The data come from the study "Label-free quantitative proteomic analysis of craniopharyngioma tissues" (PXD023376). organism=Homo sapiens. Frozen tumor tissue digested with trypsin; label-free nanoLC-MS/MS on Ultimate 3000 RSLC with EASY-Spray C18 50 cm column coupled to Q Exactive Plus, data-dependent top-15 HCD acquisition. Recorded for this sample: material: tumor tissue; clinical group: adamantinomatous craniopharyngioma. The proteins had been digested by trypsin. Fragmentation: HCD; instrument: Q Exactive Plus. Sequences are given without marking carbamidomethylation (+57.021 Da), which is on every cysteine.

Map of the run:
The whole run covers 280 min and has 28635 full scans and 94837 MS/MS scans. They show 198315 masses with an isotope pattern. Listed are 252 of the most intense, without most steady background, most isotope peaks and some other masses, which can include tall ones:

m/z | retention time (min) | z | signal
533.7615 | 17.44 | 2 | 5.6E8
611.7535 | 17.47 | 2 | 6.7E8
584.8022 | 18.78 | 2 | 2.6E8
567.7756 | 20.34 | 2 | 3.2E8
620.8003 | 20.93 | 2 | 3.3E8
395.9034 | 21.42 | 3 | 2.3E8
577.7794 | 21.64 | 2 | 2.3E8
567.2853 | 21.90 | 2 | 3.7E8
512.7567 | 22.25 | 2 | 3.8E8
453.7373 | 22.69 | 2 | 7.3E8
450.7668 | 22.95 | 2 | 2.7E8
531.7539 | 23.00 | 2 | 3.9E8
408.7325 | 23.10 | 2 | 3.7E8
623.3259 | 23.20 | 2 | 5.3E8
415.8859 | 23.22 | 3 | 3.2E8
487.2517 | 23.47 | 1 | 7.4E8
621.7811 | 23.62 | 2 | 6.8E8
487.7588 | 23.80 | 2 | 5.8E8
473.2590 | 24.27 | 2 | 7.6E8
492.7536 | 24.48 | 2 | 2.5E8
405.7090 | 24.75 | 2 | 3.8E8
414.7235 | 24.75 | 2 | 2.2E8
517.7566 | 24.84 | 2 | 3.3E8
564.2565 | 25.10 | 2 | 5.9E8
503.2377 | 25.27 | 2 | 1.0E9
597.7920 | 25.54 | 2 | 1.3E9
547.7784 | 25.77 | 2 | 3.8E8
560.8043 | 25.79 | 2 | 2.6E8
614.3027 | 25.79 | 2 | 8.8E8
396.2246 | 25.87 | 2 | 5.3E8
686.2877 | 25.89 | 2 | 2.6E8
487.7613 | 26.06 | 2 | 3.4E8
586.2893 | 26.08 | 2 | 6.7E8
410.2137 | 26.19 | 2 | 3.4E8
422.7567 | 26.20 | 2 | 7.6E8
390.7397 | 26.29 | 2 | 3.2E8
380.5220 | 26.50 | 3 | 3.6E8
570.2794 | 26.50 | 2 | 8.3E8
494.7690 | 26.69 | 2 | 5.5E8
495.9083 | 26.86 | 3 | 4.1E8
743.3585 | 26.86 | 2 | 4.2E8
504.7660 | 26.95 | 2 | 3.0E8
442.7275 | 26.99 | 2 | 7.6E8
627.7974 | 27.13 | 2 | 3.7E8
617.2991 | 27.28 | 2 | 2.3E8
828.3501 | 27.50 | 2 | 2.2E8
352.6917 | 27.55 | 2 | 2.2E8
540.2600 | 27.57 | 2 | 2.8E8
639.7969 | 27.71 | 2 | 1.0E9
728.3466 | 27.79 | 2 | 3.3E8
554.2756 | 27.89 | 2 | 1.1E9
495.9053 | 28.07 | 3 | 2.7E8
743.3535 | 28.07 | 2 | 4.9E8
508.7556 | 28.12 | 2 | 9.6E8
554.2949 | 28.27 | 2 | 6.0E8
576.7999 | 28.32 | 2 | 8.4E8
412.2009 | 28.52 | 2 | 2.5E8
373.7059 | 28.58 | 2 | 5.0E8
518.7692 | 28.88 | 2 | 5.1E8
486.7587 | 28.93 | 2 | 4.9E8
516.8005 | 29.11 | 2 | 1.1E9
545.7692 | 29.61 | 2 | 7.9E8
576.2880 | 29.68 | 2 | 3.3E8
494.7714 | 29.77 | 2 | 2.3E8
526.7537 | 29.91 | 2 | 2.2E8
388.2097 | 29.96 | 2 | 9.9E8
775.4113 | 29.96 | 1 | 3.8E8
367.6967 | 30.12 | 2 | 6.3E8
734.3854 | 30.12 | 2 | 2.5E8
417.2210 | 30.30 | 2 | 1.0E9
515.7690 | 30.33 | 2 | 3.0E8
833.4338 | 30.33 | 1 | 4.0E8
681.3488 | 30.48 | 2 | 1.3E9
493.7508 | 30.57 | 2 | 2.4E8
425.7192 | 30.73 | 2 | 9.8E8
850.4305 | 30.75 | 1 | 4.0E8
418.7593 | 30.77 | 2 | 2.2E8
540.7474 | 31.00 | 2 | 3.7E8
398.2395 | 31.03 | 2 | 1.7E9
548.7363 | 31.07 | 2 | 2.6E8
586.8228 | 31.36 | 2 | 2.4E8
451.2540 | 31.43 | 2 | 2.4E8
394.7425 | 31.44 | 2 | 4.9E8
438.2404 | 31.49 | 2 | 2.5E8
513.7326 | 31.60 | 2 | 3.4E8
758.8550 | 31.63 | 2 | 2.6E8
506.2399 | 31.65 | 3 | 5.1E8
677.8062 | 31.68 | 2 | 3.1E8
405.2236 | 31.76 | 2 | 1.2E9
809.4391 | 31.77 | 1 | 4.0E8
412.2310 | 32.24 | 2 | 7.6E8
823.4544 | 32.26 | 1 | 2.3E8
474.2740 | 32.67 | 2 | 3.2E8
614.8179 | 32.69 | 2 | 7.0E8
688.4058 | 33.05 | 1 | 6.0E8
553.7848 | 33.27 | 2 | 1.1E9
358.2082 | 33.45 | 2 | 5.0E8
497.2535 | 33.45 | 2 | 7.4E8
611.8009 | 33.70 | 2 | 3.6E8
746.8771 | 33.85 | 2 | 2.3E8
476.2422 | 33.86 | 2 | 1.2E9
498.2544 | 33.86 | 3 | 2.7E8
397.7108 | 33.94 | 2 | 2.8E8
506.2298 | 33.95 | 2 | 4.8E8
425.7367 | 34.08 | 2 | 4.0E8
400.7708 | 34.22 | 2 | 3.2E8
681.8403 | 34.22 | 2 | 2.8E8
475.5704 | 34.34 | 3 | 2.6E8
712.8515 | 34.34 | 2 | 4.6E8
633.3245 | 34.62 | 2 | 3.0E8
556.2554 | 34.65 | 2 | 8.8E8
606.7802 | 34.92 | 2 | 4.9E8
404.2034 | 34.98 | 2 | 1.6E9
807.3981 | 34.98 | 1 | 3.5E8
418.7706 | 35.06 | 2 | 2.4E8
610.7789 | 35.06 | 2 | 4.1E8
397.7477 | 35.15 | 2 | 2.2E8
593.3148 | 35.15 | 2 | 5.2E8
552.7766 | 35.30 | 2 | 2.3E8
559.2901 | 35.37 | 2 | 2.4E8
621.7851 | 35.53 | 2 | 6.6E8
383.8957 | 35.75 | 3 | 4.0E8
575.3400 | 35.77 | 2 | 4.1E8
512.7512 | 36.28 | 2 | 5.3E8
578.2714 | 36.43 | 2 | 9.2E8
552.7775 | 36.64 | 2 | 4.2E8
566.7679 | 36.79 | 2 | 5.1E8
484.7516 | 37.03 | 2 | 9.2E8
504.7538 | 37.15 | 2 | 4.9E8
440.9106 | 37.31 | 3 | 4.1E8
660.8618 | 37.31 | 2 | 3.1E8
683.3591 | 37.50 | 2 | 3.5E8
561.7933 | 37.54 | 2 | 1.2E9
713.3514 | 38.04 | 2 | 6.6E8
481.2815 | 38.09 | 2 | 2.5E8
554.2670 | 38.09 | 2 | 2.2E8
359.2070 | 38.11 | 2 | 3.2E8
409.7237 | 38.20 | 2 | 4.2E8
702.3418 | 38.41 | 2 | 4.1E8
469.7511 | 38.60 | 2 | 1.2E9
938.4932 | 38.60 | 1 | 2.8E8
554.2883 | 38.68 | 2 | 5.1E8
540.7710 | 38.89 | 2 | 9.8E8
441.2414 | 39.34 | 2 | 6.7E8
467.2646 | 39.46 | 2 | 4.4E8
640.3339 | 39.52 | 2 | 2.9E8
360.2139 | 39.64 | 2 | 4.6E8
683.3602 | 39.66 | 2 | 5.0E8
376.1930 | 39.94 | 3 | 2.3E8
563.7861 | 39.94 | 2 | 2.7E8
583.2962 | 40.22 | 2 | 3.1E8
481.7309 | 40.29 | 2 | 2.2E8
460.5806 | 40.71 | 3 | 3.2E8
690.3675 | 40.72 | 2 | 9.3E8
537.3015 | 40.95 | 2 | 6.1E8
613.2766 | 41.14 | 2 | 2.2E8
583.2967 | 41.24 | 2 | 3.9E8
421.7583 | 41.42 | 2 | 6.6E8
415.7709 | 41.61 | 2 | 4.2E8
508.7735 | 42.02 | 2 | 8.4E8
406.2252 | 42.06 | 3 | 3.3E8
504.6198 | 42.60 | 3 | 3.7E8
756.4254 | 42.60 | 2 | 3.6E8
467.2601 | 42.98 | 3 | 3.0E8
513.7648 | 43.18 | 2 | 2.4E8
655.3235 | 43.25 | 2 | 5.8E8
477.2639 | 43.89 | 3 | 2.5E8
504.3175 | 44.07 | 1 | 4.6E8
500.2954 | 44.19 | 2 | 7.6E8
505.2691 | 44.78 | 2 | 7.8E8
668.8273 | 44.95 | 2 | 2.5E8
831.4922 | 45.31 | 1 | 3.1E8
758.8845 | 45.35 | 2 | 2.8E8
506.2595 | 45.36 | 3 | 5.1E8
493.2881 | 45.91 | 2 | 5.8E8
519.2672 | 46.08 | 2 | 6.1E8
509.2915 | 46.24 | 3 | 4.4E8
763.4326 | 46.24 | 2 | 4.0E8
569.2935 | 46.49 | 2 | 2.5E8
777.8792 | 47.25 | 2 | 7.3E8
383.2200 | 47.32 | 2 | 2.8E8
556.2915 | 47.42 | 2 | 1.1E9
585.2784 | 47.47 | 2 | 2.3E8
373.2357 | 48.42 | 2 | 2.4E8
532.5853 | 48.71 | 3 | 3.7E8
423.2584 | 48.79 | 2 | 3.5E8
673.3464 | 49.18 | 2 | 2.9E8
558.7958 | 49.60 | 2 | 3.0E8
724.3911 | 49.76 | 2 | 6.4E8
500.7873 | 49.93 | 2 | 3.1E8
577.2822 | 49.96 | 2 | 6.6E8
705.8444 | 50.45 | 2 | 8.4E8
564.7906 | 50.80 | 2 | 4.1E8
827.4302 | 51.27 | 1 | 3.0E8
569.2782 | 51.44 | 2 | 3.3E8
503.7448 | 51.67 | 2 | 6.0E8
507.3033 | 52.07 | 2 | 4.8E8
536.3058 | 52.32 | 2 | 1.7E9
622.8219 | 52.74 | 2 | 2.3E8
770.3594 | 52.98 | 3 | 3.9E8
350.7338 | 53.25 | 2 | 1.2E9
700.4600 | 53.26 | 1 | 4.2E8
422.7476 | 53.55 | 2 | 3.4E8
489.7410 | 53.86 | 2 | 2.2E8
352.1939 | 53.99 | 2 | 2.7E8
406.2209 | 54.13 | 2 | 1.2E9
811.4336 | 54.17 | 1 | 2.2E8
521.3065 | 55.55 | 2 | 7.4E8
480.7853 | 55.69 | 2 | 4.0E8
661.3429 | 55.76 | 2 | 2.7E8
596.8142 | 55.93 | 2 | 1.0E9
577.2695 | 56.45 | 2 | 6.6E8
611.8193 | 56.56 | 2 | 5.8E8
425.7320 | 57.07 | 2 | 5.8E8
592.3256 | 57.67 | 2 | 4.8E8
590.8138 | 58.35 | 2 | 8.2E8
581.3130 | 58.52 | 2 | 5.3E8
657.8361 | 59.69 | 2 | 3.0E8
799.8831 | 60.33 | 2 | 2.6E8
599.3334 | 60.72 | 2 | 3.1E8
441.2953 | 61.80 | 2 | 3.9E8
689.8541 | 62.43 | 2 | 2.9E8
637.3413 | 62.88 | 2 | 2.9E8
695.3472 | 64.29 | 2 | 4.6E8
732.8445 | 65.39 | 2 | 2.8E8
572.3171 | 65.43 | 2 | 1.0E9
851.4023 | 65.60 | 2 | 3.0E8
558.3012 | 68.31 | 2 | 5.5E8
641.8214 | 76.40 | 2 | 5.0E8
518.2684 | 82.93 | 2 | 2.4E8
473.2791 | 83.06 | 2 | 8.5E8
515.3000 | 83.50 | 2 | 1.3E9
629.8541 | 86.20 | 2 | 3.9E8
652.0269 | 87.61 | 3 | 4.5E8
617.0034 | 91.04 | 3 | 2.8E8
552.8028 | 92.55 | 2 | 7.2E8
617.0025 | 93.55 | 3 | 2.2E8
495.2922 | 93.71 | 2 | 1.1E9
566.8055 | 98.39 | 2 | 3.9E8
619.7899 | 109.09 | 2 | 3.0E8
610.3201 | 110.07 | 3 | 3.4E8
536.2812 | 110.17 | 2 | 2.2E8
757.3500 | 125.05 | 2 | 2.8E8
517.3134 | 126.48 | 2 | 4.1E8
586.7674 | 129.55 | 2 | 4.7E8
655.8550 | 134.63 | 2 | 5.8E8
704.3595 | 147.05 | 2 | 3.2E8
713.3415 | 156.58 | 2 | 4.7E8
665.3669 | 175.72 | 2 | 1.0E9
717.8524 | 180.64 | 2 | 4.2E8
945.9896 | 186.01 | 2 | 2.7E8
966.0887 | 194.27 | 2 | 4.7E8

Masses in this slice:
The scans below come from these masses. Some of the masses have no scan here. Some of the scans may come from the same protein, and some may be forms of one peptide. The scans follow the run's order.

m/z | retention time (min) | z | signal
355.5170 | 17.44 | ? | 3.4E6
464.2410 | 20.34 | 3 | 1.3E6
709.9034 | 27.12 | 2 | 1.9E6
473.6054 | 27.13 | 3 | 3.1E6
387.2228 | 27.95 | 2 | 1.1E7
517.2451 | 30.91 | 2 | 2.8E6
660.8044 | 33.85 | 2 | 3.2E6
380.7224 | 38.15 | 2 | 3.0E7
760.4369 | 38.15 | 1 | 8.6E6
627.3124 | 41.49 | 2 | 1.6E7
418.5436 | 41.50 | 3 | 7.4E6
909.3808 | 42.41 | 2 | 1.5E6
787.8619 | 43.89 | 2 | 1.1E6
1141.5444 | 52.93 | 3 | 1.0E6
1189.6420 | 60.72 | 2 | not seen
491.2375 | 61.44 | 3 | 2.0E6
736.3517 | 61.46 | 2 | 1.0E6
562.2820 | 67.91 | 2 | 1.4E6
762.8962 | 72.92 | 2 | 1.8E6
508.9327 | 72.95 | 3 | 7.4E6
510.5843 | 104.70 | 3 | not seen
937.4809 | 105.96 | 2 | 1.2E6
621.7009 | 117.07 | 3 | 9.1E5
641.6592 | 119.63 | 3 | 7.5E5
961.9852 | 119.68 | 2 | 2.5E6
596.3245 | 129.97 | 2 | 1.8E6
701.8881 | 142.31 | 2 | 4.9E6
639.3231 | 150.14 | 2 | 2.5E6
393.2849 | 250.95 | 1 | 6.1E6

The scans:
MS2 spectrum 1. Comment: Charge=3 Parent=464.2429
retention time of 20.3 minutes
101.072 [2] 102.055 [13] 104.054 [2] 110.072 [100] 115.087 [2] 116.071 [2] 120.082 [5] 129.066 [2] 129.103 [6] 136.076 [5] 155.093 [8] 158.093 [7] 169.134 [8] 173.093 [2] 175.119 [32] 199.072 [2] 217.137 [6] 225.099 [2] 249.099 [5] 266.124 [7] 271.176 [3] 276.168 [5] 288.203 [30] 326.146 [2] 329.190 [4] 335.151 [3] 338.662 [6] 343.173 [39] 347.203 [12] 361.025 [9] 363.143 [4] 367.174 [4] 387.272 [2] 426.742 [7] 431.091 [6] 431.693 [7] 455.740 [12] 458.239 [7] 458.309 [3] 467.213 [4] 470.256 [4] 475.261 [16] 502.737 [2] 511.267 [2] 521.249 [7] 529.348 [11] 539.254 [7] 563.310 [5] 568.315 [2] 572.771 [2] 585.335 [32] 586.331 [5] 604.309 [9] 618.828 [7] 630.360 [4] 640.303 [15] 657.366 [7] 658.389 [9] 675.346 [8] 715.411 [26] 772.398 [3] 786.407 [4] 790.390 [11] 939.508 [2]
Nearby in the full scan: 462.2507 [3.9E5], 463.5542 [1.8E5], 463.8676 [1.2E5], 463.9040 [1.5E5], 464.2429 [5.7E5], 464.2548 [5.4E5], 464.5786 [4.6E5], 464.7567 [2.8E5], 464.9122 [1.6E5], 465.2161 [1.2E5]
Rank 1: HQSVSHGEAAVIR [99%]
Peak labels: 175.119 (y1), 288.203 (y2), 387.272 (y3), 458.309 (y4), 529.348 (y5), 658.389 (y6), 715.411 (y7), 426.742 (y8^2), 939.508 (y9), 470.256 (y9^2), 563.310 (y11^2), 266.124 (b2), 539.254 (b5), 338.662 (b6^2), 367.174 (b7^2), 431.693 (b8^2), 467.213 (b9^2), 502.737 (b10^2), 158.093 (y1-NH3), 271.176 (y2-NH3), 511.267 (y10-NH3^2), 618.828 (y12-NH3^2), 249.099 (b2-NH3), 335.151 (b3-H2O), 521.249 (b5-H2O), 458.239 (prec-H2O^3), 225.099 (int. SH), 101.072 (imm(Q)), 102.055 (imm(E)), 110.072 (imm(H))

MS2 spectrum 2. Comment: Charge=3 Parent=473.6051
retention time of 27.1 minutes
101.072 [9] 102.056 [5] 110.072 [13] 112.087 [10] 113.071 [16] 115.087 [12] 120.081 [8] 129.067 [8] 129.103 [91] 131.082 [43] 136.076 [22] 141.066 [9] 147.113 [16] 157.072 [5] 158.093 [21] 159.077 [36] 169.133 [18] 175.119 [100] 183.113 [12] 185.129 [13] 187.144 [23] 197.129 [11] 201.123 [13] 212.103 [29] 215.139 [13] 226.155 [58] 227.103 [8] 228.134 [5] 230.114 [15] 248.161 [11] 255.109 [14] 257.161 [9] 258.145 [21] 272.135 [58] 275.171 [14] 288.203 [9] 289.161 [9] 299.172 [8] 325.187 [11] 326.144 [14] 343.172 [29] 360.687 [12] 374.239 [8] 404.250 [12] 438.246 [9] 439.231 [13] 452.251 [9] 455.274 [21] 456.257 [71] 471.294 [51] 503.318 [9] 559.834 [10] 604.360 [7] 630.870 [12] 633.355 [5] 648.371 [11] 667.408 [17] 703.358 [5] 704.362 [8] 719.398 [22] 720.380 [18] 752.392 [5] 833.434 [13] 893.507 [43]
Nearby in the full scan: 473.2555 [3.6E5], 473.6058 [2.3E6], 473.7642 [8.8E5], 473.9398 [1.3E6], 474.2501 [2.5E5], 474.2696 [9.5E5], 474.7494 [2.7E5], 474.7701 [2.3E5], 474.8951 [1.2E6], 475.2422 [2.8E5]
Rank 1: ASAAPKPEPVPVQK [99%]
Peak labels: 147.113 (y1), 275.171 (y2), 374.239 (y3), 471.294 (y4), 667.408 (y6), 893.507 (y8), 559.834 (y10^2), 630.870 (y12^2), 159.077 (b2), 230.114 (b3), 752.392 (b8), 129.103 (y1-H2O), 257.161 (y2-H2O), 258.145 (y2-NH3), 438.246 (y8-H2O^2), 141.066 (b2-H2O), 212.103 (b3-H2O), 131.082 (a2), 325.187 (int. PVQ), 452.251 (int. PKPE), 648.371 (int. PKPEPV), 101.072 (imm(Q)), 102.056 (imm(E))

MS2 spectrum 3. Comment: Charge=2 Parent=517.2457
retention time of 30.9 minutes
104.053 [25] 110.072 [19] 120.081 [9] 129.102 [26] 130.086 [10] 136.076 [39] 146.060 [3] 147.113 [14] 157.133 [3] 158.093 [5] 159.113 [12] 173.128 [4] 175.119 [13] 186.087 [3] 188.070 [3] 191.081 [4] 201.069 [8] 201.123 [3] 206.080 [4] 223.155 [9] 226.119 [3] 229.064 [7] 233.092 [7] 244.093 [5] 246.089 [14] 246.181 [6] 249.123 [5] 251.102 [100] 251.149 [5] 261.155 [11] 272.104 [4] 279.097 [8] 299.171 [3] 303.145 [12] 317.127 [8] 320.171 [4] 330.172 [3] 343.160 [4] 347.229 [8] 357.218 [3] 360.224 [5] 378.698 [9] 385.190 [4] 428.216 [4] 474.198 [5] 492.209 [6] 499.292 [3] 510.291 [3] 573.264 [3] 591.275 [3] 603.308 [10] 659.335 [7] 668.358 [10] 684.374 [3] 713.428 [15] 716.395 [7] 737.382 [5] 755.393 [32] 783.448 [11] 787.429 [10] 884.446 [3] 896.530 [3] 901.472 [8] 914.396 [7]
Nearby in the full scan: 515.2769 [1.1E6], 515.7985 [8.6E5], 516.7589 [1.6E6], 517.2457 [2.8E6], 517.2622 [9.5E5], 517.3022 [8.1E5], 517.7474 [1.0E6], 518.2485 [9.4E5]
Rank 1: DYSGTYTVK [99%]
Peak labels: 147.113 (y1), 246.181 (y2), 347.229 (y3), 510.291 (y4), 668.358 (y6), 755.393 (y7), 279.097 (b2), 129.102 (y1-H2O), 130.086 (y1-NH3), 737.382 (y7-H2O), 251.102 (a2), 136.076 (imm(Y))

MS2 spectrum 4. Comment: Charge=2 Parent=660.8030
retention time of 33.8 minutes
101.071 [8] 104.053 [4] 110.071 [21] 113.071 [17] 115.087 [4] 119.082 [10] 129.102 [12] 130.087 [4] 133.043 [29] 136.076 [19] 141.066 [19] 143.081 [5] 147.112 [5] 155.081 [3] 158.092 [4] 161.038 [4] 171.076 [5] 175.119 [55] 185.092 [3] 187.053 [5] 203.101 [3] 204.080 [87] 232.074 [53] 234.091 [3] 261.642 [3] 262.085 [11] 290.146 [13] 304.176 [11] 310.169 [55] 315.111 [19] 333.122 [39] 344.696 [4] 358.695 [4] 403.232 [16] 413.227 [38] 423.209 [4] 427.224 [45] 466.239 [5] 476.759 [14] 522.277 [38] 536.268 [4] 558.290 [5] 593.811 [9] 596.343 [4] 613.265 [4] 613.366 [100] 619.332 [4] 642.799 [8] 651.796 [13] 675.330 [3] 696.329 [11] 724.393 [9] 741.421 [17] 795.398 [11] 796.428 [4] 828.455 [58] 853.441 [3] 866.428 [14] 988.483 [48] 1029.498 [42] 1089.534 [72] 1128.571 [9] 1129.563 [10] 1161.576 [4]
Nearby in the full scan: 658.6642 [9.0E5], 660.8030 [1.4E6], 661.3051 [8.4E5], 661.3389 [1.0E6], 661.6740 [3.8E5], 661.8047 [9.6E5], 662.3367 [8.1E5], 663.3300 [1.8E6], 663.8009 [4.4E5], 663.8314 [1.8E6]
Rank 1: CATCSQPILDR [99%]
Peak labels: 175.119 (y1), 290.146 (y2), 403.232 (y3), 613.366 (y5), 741.421 (y6), 828.455 (y7), 988.483 (y8), 1089.534 (y9), 232.074 (b2), 333.122 (b3), 158.092 (y1-NH3), 596.343 (y5-NH3), 724.393 (y6-NH3), 536.268 (y9-H2O^2), 315.111 (b3-H2O), 133.043 (a1), 204.080 (a2), 651.796 (prec-H2O^2), 234.091 (int. TC-CO), 262.085 (int. TC), 101.071 (imm(Q))
Probably mixed in: RHEVPPHVYAVTEGAYR (3+, m/z 661.01): 423.209 (b3), 466.239 (y4), 522.277 (b4), 619.332 (b5), 696.329 (y6), 795.398 (y7), 853.441 (b7), 1029.498 (y9), 1128.571 (y10)

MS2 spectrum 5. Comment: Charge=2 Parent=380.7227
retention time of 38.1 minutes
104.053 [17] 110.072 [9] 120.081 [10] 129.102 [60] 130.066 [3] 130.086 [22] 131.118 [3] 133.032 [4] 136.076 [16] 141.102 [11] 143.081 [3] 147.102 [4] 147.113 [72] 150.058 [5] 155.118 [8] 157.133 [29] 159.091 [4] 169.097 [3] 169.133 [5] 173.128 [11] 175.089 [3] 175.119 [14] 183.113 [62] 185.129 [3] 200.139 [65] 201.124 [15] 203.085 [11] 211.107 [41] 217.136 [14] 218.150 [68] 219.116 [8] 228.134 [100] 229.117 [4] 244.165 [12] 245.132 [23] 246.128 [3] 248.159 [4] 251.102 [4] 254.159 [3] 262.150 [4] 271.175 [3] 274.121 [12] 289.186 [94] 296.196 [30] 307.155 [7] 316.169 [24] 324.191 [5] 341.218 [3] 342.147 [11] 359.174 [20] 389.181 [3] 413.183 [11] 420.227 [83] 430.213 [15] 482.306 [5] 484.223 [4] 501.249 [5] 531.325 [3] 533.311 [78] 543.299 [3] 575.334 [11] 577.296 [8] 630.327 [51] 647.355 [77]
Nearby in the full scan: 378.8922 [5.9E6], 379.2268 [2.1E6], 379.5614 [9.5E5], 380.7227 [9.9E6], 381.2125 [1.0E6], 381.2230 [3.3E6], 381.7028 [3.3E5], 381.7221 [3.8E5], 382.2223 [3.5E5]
Rank 1: LNIMAAK [99%]
Peak labels: 147.113 (y1), 218.150 (y2), 289.186 (y3), 420.227 (y4), 533.311 (y5), 647.355 (y6), 228.134 (b2), 341.218 (b3), 543.299 (b5), 129.102 (y1-H2O), 130.086 (y1-NH3), 201.124 (y2-NH3), 271.175 (y3-H2O), 630.327 (y6-NH3), 211.107 (b2-NH3), 324.191 (b3-NH3), 200.139 (a2), 143.081 (int. AA), 175.089 (int. MA-CO), 203.085 (int. MA), 217.136 (int. IM-CO), 245.132 (int. IM), 274.121 (int. MAA), 316.169 (int. IMA), 359.174 (int. NIM), 430.213 (int. NIMA), 104.053 (imm(M))

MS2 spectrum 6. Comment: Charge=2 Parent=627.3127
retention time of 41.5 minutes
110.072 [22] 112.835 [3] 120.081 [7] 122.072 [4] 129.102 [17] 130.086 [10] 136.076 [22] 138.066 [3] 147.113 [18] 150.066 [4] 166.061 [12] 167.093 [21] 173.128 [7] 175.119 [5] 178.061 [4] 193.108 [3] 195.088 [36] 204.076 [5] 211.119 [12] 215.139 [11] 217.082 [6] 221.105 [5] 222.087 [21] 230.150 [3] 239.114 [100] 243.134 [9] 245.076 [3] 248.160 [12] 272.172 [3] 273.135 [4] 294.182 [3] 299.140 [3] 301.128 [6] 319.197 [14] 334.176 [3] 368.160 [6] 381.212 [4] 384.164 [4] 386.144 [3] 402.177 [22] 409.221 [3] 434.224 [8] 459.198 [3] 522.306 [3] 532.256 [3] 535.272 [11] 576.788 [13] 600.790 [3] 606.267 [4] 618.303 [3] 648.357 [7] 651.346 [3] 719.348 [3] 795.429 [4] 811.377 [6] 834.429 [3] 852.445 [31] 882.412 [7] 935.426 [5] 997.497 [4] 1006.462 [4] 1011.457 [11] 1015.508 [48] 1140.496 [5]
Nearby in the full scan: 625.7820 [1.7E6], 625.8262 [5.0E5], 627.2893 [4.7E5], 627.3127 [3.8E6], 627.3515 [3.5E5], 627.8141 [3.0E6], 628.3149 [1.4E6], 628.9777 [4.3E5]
Rank 1: THYGFLTDATK [99%]
Peak labels: 147.113 (y1), 248.160 (y2), 319.197 (y3), 434.224 (y4), 535.272 (y5), 648.357 (y6), 795.429 (y7), 852.445 (y8), 1015.508 (y9), 576.788 (y10^2), 239.114 (b2), 402.177 (b3), 459.198 (b4), 606.267 (b5), 719.348 (b6), 935.426 (b8), 1006.462 (b9), 129.102 (y1-H2O), 130.086 (y1-NH3), 230.150 (y2-H2O), 834.429 (y8-H2O), 997.497 (y9-H2O), 221.105 (b2-H2O), 384.164 (b3-H2O), 211.119 (a2), 618.303 (prec-H2O^2), 215.139 (int. LT), 217.082 (int. TD), 273.135 (int. HY-CO), 301.128 (int. HY), 368.160 (int. YGF), 110.072 (imm(H)), 120.081 (imm(F)), 136.076 (imm(Y))
Probably mixed in: IEEACEIYAR (2+, m/z 627.30): 175.119 (y1), 243.134 (b2), 409.221 (y3), 522.306 (y4), 651.346 (y5), 811.377 (y6), 882.412 (y7), 1011.457 (y8), 1140.496 (y9)

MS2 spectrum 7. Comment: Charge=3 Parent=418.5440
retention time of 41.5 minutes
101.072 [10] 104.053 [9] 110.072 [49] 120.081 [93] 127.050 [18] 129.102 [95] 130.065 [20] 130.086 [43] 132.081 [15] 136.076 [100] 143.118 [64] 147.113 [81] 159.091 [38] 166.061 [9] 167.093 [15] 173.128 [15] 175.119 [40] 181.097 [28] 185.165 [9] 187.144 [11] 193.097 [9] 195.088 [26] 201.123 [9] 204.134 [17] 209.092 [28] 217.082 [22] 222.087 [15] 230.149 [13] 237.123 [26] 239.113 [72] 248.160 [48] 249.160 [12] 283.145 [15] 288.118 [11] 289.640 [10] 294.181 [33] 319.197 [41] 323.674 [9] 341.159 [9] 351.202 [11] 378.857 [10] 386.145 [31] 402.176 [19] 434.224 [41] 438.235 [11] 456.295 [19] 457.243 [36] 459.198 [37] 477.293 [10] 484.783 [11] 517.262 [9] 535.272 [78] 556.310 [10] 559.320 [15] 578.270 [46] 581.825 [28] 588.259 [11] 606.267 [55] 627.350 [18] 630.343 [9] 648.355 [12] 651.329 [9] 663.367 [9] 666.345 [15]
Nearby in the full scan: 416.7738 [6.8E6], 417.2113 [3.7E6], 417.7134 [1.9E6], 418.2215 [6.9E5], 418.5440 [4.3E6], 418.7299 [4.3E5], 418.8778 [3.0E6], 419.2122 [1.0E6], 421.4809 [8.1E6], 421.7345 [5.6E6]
Same neutral mass as scan 6, at another charge and at about the same time. Shared peaks include scan 6's b4, b5, y1, y2, y3, y4, y5 and y6.
Rank 1: THYGFLTDATK [99%]
Peak labels: 147.113 (y1), 248.160 (y2), 319.197 (y3), 434.224 (y4), 535.272 (y5), 648.355 (y6), 239.113 (b2), 402.176 (b3), 459.198 (b4), 606.267 (b5), 129.102 (y1-H2O), 130.086 (y1-NH3), 230.149 (y2-H2O), 517.262 (y5-H2O), 630.343 (y6-H2O), 588.259 (b5-H2O), 578.270 (a5), 217.082 (int. TD), 288.118 (int. TDA), 110.072 (imm(H)), 120.081 (imm(F)), 136.076 (imm(Y))

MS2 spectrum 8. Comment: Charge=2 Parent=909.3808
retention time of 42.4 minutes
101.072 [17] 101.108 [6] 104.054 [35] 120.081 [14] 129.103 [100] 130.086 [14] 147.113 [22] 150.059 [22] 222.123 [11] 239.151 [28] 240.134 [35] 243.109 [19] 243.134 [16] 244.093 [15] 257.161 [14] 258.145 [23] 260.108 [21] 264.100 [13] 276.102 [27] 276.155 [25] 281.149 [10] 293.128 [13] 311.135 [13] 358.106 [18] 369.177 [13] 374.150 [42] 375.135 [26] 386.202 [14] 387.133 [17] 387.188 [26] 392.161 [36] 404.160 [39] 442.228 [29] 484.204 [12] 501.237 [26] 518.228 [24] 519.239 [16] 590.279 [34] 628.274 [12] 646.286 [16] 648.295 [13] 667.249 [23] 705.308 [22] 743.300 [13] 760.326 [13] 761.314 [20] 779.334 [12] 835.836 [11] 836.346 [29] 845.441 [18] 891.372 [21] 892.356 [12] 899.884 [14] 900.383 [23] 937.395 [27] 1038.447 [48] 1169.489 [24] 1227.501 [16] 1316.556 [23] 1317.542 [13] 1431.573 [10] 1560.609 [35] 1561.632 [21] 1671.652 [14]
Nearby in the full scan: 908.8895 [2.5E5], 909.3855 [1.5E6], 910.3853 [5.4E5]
Rank 1: KQEDFMTTMDANEEK isolated at M+1 [90%]
Peak labels: 147.113 (y1), 276.155 (y2), 519.239 (y4), 590.279 (y5), 705.308 (y6), 836.346 (y7), 937.395 (y8), 1038.447 (y9), 1169.489 (y10), 1316.556 (y11), 1431.573 (y12), 1560.609 (y13), 257.161 (b2), 386.202 (b3), 501.237 (b4), 648.295 (b5), 779.334 (b6), 1227.501 (b10), 835.836 (b14^2), 129.103 (y1-H2O), 130.086 (y1-NH3), 258.145 (y2-H2O), 387.188 (y3-H2O), 1671.652 (y14-NH3), 239.151 (b2-H2O), 240.134 (b2-NH3), 369.177 (b3-NH3), 484.204 (b4-NH3), 761.314 (b6-H2O), 101.108 (a1), 899.884 (prec-H2O^2), 900.383 (prec-NH3^2), 244.093 (int. NE), 101.072 (imm(Q)), 104.054 (imm(M)), 120.081 (imm(F))

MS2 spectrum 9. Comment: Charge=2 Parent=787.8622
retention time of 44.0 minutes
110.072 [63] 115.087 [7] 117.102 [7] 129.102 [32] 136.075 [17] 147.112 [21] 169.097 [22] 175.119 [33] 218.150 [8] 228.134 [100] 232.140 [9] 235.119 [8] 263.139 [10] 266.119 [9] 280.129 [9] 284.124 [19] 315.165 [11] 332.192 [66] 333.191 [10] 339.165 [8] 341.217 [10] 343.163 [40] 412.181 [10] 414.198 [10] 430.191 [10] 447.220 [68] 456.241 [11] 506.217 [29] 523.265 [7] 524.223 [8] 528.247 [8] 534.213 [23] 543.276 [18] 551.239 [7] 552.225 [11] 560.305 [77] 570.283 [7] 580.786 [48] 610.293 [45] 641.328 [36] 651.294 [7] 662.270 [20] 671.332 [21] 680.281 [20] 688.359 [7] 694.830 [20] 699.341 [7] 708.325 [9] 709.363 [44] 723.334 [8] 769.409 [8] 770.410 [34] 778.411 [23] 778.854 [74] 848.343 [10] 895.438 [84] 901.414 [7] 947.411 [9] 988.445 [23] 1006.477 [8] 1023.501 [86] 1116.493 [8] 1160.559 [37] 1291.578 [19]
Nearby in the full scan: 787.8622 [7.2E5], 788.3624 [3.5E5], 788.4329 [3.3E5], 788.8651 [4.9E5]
Rank 1: EGPMHQWVSYQGR [99%]
Peak labels: 175.119 (y1), 232.140 (y2), 523.265 (y4), 610.293 (y5), 709.363 (y6), 895.438 (y7), 1023.501 (y8), 1160.559 (y9), 580.786 (y9^2), 694.830 (y11^2), 723.334 (y12^2), 284.124 (b3), 552.225 (b5), 680.281 (b6), 1006.477 (y8-NH3), 534.213 (b5-H2O), 662.270 (b6-H2O), 848.343 (b7-H2O), 947.411 (b8-H2O), 778.854 (prec-H2O^2), 110.072 (imm(H)), 136.075 (imm(Y))

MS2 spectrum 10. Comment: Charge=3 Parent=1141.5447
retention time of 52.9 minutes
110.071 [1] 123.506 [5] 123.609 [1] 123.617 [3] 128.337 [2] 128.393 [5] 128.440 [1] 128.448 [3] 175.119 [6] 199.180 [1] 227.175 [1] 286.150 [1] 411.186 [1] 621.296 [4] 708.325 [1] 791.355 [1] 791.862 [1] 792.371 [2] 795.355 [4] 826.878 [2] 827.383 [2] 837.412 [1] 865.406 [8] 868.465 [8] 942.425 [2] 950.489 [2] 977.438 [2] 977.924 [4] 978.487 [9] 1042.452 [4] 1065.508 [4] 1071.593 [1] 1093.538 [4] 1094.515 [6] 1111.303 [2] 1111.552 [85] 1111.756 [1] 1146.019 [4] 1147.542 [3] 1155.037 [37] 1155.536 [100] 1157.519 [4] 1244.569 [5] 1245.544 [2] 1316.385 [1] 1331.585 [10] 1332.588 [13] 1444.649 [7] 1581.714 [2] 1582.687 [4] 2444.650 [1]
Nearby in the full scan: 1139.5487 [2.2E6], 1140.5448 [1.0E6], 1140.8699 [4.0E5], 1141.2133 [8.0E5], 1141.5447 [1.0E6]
Rank 1: none found

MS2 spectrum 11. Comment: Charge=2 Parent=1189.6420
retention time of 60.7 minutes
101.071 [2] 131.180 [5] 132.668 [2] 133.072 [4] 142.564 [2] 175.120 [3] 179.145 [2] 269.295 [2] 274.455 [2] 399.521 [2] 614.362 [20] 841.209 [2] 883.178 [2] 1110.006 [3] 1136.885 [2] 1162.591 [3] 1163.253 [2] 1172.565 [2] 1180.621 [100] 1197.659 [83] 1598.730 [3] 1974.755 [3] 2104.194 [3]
Rank 1: unidentified

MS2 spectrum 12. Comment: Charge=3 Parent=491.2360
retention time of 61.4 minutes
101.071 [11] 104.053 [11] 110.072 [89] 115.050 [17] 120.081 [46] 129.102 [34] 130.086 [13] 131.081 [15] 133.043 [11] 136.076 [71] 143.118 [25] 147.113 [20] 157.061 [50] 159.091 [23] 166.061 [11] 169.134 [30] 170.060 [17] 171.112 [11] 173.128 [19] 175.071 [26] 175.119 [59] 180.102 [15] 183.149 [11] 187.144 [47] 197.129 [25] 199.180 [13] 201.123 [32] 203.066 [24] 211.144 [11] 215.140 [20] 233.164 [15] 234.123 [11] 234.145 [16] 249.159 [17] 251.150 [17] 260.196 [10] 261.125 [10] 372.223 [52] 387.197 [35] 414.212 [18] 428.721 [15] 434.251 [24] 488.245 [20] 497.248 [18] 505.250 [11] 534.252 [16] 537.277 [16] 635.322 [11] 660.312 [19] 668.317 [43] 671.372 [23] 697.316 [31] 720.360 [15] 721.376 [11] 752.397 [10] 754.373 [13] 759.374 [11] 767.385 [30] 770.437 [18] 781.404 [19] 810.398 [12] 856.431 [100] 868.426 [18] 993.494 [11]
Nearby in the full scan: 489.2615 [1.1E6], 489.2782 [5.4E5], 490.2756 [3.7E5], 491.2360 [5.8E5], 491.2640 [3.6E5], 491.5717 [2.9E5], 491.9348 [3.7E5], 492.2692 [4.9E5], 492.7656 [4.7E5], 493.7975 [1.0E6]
Rank 1: SDYIHPVCLPDR [99%]
Peak labels: 175.119 (y1), 387.197 (y3), 660.312 (y5), 759.374 (y6), 856.431 (y7), 428.721 (y7^2), 993.494 (y8), 497.248 (y8^2), 635.322 (y10^2), 203.066 (b2), 488.245 (y8-H2O^2), 534.252 (b9-H2O^2), 175.071 (a2), 414.212 (int. YIH), 110.072 (imm(H)), 133.043 (imm(C(cam))), 136.076 (imm(Y))

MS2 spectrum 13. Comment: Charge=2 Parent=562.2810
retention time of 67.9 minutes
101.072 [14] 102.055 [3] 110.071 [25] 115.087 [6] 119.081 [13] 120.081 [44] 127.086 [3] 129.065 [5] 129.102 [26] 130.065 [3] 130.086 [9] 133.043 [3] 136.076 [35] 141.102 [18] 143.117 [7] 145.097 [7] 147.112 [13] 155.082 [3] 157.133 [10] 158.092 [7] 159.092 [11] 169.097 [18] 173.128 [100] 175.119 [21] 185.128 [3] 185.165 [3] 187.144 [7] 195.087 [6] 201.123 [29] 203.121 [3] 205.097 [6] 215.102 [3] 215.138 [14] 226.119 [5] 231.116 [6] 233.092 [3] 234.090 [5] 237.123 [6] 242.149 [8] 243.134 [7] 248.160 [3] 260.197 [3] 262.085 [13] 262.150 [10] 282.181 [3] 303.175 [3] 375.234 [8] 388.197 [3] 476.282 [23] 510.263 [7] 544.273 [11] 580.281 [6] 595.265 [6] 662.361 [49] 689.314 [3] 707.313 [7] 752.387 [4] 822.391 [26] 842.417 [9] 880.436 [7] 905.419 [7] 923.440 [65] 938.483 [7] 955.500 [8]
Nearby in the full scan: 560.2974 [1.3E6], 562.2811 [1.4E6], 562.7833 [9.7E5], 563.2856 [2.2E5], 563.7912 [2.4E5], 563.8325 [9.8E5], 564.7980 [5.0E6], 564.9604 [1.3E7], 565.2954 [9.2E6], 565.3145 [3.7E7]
Rank 1: SITCWTLSR [99%]
Peak labels: 175.119 (y1), 262.150 (y2), 375.234 (y3), 476.282 (y4), 662.361 (y5), 822.391 (y6), 923.440 (y7), 201.123 (b2), 158.092 (y1-NH3), 905.419 (y7-H2O), 173.128 (a2), 187.144 (int. IT-CO), 215.138 (int. IT), 234.090 (int. TC-CO), 262.085 (int. TC), 133.043 (imm(C(cam))), 159.092 (imm(W))

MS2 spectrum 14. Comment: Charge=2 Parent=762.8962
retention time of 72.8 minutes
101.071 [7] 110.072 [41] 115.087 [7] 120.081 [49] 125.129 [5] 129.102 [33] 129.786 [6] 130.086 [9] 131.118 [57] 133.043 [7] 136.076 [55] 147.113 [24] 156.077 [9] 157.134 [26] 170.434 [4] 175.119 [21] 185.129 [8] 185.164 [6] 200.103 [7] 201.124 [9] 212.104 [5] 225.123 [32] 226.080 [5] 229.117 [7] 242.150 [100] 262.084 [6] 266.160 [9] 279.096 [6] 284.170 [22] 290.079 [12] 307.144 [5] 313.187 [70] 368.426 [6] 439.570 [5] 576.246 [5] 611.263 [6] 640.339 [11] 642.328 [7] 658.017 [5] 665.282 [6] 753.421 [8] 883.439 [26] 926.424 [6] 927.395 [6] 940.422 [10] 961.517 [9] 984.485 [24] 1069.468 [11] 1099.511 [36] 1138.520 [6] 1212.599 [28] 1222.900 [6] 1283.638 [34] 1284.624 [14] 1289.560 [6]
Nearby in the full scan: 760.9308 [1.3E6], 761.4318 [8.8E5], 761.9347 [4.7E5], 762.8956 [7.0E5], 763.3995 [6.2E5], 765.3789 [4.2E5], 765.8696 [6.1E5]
Rank 1: LQALDTGWNELHK [99%]
Peak labels: 147.113 (y1), 284.170 (y2), 640.339 (y5), 883.439 (y7), 984.485 (y8), 1099.511 (y9), 1212.599 (y10), 1283.638 (y11), 642.328 (y11^2), 242.150 (b2), 313.187 (b3), 129.102 (y1-H2O), 130.086 (y1-NH3), 266.160 (y2-H2O), 225.123 (b2-NH3), 157.134 (int. AL-CO), 185.129 (int. AL), 200.103 (int. QA), 201.124 (int. LD-CO), 229.117 (int. LD), 101.071 (imm(Q)), 110.072 (imm(H))

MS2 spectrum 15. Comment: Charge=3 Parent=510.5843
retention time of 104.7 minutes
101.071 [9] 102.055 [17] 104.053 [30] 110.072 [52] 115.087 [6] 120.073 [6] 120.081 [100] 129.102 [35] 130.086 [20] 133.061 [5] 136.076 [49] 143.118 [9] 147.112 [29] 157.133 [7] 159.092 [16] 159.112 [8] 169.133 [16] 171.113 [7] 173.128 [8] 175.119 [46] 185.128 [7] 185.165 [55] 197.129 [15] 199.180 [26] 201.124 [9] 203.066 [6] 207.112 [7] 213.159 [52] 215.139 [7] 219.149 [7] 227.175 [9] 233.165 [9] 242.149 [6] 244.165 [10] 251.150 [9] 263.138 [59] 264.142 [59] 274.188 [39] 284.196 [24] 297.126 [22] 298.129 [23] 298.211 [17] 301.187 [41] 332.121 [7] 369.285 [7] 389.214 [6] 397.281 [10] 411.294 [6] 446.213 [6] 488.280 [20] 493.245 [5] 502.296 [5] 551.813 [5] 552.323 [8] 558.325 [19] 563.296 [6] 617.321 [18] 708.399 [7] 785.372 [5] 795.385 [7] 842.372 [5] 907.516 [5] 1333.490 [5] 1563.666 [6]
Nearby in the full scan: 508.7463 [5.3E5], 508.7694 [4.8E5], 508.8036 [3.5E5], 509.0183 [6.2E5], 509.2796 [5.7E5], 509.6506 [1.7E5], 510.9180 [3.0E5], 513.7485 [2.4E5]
Rank 1: none found

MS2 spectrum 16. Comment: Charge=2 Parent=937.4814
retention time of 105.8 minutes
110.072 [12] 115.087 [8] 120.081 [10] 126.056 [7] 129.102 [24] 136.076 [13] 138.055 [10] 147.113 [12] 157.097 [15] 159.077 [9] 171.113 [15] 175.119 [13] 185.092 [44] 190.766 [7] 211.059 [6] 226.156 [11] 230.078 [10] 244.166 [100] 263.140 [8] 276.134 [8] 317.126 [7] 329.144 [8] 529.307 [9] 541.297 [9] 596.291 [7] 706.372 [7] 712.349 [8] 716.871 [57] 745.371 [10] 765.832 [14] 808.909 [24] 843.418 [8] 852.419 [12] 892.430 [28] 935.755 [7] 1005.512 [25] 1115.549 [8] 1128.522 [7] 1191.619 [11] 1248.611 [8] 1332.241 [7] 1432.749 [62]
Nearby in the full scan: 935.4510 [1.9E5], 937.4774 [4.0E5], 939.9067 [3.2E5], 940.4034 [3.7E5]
Rank 1: VASPSPSGSVLFTDEGVPK [99%]
Peak labels: 147.113 (y1), 244.166 (y2), 529.307 (y5), 745.371 (y7), 892.430 (y8), 1005.512 (y9), 1191.619 (y11), 1432.749 (y14), 716.871 (y14^2), 808.909 (y16^2), 852.419 (y17^2), 171.113 (b2), 129.102 (y1-H2O), 226.156 (y2-H2O), 843.418 (y17-H2O^2), 157.097 (int. GV), 159.077 (int. AS), 185.092 (int. SP), 329.144 (int. SPSG), 541.297 (int. PSGSVL), 120.081 (imm(F))

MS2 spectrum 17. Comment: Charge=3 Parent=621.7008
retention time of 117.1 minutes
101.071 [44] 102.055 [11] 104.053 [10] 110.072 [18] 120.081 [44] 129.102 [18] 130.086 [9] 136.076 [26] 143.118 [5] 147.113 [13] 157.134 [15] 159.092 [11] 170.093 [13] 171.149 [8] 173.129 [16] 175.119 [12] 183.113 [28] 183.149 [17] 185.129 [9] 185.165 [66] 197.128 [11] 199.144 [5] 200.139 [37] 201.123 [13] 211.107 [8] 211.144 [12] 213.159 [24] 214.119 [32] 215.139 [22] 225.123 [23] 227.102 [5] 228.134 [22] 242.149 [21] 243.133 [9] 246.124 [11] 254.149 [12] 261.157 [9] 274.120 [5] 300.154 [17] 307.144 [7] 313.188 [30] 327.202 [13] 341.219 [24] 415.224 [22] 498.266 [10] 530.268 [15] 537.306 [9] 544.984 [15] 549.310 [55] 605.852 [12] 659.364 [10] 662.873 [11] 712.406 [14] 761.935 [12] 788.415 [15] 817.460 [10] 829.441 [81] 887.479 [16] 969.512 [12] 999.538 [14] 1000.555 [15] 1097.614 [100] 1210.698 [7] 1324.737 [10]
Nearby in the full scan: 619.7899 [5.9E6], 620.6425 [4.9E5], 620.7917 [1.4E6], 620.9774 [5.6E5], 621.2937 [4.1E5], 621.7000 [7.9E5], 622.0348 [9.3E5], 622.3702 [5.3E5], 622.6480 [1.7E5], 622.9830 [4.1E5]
Rank 1: VLQVVNLPIVERPVCK [65%]; alternatively VLQVVNLPLVERPVCK [30%]
Peak labels for the first candidate: 147.113 (y1), 307.144 (y2), 659.364 (y5), 788.415 (y6), 887.479 (y7), 1000.555 (y8), 1097.614 (y9), 549.310 (y9^2), 1210.698 (y10), 605.852 (y10^2), 1324.737 (y11), 662.873 (y11^2), 712.406 (y12^2), 761.935 (y13^2), 213.159 (b2), 341.219 (b3), 129.102 (y1-H2O), 130.086 (y1-NH3), 817.460 (y14-NH3^2), 185.165 (a2), 313.188 (int. VVN), 327.202 (int. QVV), 101.071 (imm(Q)), 102.055 (imm(E))

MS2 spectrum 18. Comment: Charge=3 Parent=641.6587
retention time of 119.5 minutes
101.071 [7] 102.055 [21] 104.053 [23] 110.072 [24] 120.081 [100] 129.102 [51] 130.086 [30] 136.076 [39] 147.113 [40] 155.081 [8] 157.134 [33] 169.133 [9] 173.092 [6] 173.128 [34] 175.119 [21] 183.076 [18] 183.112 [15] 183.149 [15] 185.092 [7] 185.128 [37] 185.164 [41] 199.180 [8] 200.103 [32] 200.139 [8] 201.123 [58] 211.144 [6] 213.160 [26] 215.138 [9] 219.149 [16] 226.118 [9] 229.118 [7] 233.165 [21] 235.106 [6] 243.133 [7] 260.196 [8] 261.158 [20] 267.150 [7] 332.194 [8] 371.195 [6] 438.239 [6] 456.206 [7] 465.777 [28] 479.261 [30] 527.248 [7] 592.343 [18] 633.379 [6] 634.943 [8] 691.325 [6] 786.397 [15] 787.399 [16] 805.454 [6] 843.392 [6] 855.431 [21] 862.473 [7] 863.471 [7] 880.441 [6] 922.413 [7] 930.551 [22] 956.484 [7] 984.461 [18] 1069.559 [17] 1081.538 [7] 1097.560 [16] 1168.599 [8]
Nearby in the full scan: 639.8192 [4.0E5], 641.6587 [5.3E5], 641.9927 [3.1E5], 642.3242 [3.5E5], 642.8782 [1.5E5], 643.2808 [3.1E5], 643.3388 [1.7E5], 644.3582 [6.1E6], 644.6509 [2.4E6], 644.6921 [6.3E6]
Rank 1: AQPETQATSFGNVLFNAK [90%]
Peak labels: 147.113 (y1), 332.194 (y3), 479.261 (y4), 592.343 (y5), 805.454 (y7), 862.473 (y8), 200.103 (b2), 527.248 (b5), 129.102 (y1-H2O), 130.086 (y1-NH3), 200.139 (y2-H2O), 201.123 (y2-NH3), 183.076 (b2-NH3), 456.206 (int. QPET), 101.071 (imm(Q)), 102.055 (imm(E)), 120.081 (imm(F)), 863.471 (y8+i)

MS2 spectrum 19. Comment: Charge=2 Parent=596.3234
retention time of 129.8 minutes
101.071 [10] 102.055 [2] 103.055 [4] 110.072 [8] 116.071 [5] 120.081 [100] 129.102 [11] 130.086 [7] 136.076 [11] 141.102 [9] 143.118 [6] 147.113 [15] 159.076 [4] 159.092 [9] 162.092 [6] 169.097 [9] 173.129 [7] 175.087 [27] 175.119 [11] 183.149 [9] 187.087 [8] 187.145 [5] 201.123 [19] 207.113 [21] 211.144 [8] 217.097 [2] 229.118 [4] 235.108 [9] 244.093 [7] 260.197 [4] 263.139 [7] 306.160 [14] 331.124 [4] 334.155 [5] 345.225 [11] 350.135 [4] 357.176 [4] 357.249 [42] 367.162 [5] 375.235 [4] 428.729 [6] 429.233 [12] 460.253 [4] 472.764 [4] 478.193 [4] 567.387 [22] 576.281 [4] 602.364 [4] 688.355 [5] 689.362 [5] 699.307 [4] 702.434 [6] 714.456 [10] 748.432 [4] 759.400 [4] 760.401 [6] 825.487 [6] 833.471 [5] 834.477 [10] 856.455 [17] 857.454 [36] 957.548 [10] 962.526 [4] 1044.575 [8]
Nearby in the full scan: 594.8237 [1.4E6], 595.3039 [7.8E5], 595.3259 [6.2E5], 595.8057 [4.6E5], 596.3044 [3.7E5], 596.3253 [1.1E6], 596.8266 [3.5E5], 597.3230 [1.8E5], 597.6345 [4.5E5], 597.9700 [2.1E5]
Rank 1: FSDQFPLPLK [99%]
Peak labels: 147.113 (y1), 260.197 (y2), 357.249 (y3), 567.387 (y5), 714.456 (y6), 957.548 (y8), 1044.575 (y9), 235.108 (b2), 350.135 (b3), 478.193 (b4), 129.102 (y1-H2O), 130.086 (y1-NH3), 825.487 (y7-NH3), 217.097 (b2-H2O), 207.113 (a2), 183.149 (int. PL-CO), 211.144 (int. PL), 244.093 (int. DQ), 331.124 (int. SDQ), 101.071 (imm(Q)), 120.081 (imm(F))
Probably mixed in: FWPAIDDGLR (2+, m/z 595.31): 175.119 (y1), 334.155 (b2), 345.225 (y3), 460.253 (y4), 759.400 (y7), 856.455 (y8)

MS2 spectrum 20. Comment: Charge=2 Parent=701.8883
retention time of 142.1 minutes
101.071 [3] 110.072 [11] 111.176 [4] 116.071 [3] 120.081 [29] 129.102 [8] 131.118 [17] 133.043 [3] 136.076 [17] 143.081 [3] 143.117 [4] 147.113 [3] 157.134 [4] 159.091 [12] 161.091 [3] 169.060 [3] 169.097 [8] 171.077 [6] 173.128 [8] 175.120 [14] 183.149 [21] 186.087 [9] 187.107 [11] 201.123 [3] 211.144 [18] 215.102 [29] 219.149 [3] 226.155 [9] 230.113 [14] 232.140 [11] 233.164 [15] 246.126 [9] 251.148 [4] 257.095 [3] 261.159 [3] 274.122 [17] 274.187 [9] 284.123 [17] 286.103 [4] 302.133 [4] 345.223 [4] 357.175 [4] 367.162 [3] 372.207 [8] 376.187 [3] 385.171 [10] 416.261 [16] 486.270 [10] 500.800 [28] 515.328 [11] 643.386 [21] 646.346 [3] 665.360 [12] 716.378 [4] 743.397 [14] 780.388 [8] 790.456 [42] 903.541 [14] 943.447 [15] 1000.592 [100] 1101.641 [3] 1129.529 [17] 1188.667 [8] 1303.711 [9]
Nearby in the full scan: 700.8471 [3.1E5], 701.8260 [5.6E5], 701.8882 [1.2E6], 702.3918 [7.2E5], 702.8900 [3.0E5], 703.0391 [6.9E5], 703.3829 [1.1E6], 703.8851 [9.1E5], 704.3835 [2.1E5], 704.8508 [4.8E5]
Rank 1: VDSTPLFQVALGR [99%]
Peak labels: 175.120 (y1), 232.140 (y2), 345.223 (y3), 416.261 (y4), 515.328 (y5), 643.386 (y6), 790.456 (y7), 903.541 (y8), 1000.592 (y9), 500.800 (y9^2), 1101.641 (y10), 1188.667 (y11), 1303.711 (y12), 215.102 (b2), 302.133 (b3), 284.123 (b3-H2O), 385.171 (b4-H2O), 187.107 (a2), 183.149 (int. PL-CO), 211.144 (int. PL), 233.164 (int. LF-CO), 261.159 (int. LF), 486.270 (int. PLFQ), 101.071 (imm(Q)), 120.081 (imm(F))

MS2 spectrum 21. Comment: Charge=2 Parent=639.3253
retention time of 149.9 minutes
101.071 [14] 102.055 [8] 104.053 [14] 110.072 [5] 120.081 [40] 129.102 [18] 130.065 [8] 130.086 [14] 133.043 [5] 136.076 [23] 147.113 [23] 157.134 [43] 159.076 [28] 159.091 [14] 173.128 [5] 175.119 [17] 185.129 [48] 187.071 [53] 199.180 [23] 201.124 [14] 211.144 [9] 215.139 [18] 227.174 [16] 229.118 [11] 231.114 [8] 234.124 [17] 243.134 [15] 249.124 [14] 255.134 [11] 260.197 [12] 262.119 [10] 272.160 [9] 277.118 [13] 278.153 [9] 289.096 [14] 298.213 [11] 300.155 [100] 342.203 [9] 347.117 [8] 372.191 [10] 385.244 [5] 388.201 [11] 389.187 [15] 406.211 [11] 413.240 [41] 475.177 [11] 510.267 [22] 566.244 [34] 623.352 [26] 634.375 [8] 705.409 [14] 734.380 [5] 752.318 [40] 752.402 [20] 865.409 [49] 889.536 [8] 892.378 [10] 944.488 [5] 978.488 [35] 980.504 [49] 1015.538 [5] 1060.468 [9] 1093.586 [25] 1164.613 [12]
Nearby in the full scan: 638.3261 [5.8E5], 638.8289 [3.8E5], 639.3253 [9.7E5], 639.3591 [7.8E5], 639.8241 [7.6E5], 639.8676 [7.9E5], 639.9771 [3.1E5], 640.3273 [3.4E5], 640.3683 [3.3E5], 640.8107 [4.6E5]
Rank 1: DALLLWCQMK [99%]
Peak labels: 147.113 (y1), 278.153 (y2), 406.211 (y3), 566.244 (y4), 752.318 (y5), 865.409 (y6), 978.488 (y7), 187.071 (b2), 300.155 (b3), 413.240 (b4), 129.102 (y1-H2O), 130.086 (y1-NH3), 388.201 (y3-H2O), 389.187 (y3-NH3), 159.076 (a2), 272.160 (a3), 385.244 (a4), 157.134 (int. AL-CO), 185.129 (int. AL), 199.180 (int. LL-CO), 227.174 (int. LL), 289.096 (int. CQ), 298.213 (int. ALL), 347.117 (int. WC), 475.177 (int. WCQ), 101.071 (imm(Q)), 104.053 (imm(M)), 133.043 (imm(C(cam))), 159.091 (imm(W))

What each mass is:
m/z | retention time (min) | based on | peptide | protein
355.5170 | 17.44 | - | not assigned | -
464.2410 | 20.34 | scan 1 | HQSVSHGEAAVIR | SDK2
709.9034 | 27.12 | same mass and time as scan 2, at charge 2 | ASAAPKPEPVPVQK | PDLIM5
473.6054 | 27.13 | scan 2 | ASAAPKPEPVPVQK | PDLIM5
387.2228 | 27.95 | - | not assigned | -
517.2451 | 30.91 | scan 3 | DYSGTYTVK | FREM2
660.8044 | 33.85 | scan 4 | CATCSQPILDR | TRIP6
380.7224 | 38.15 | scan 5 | LNIMAAK | CTNNA1
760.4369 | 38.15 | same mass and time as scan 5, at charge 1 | LNIMAAK | CTNNA1
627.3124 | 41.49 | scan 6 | THYGFLTDATK | FREM2
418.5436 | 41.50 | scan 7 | THYGFLTDATK | FREM2
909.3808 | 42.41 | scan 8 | KQEDFMTTMDANEEK isolated at M+1 | SPTBN1
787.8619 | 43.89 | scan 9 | EGPMHQWVSYQGR | SEMA3B
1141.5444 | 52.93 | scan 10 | not assigned | -
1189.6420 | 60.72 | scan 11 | not assigned | -
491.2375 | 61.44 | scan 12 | SDYIHPVCLPDR | F2
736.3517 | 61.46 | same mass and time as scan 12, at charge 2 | SDYIHPVCLPDR | F2
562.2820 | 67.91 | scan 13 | SITCWTLSR | TNPO1
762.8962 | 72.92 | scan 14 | LQALDTGWNELHK | SPTBN1
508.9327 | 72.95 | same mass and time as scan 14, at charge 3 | LQALDTGWNELHK | SPTBN1
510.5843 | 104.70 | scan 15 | not assigned | -
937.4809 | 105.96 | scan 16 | VASPSPSGSVLFTDEGVPK | NDUFV3
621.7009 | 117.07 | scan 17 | VLQVVNLPIVERPVCK (I or L uncertain) | F2
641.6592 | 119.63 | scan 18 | AQPETQATSFGNVLFNAK | FREM2
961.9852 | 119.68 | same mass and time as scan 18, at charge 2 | AQPETQATSFGNVLFNAK | FREM2
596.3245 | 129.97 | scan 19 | FSDQFPLPLK | TNPO1
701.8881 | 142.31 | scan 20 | VDSTPLFQVALGR | FREM2
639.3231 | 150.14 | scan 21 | DALLLWCQMK | SPTBN1 (or a close relative)
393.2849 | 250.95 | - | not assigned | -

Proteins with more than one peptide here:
- Scans 3, 6, 7, 18 and 20: 4 peptides of FRAS1-related extracellular matrix protein 2 (FREM2, Q5SZK8). These scans cover residues 2591-2601, 2806-2814, 2956-2973 and 2995-3007 of its 3169 residues.
- Scans 8, 14 and 21: 3 peptides of Spectrin beta chain, non-erythrocytic 1 (SPTBN1, Q01082). These scans cover residues 177-186, 1144-1156 and 1210-1224 of its 2364 residues. 1 of the peptides could also come from a close relative.
- Scans 12 and 17: 2 peptides of Prothrombin (F2, P00734). These scans cover residues 475-486 and 522-537 of its 622 residues.
- Scans 13 and 19: 2 peptides of Transportin-1 (TNPO1, Q92973). These scans cover residues 464-472 and 880-889 of its 898 residues.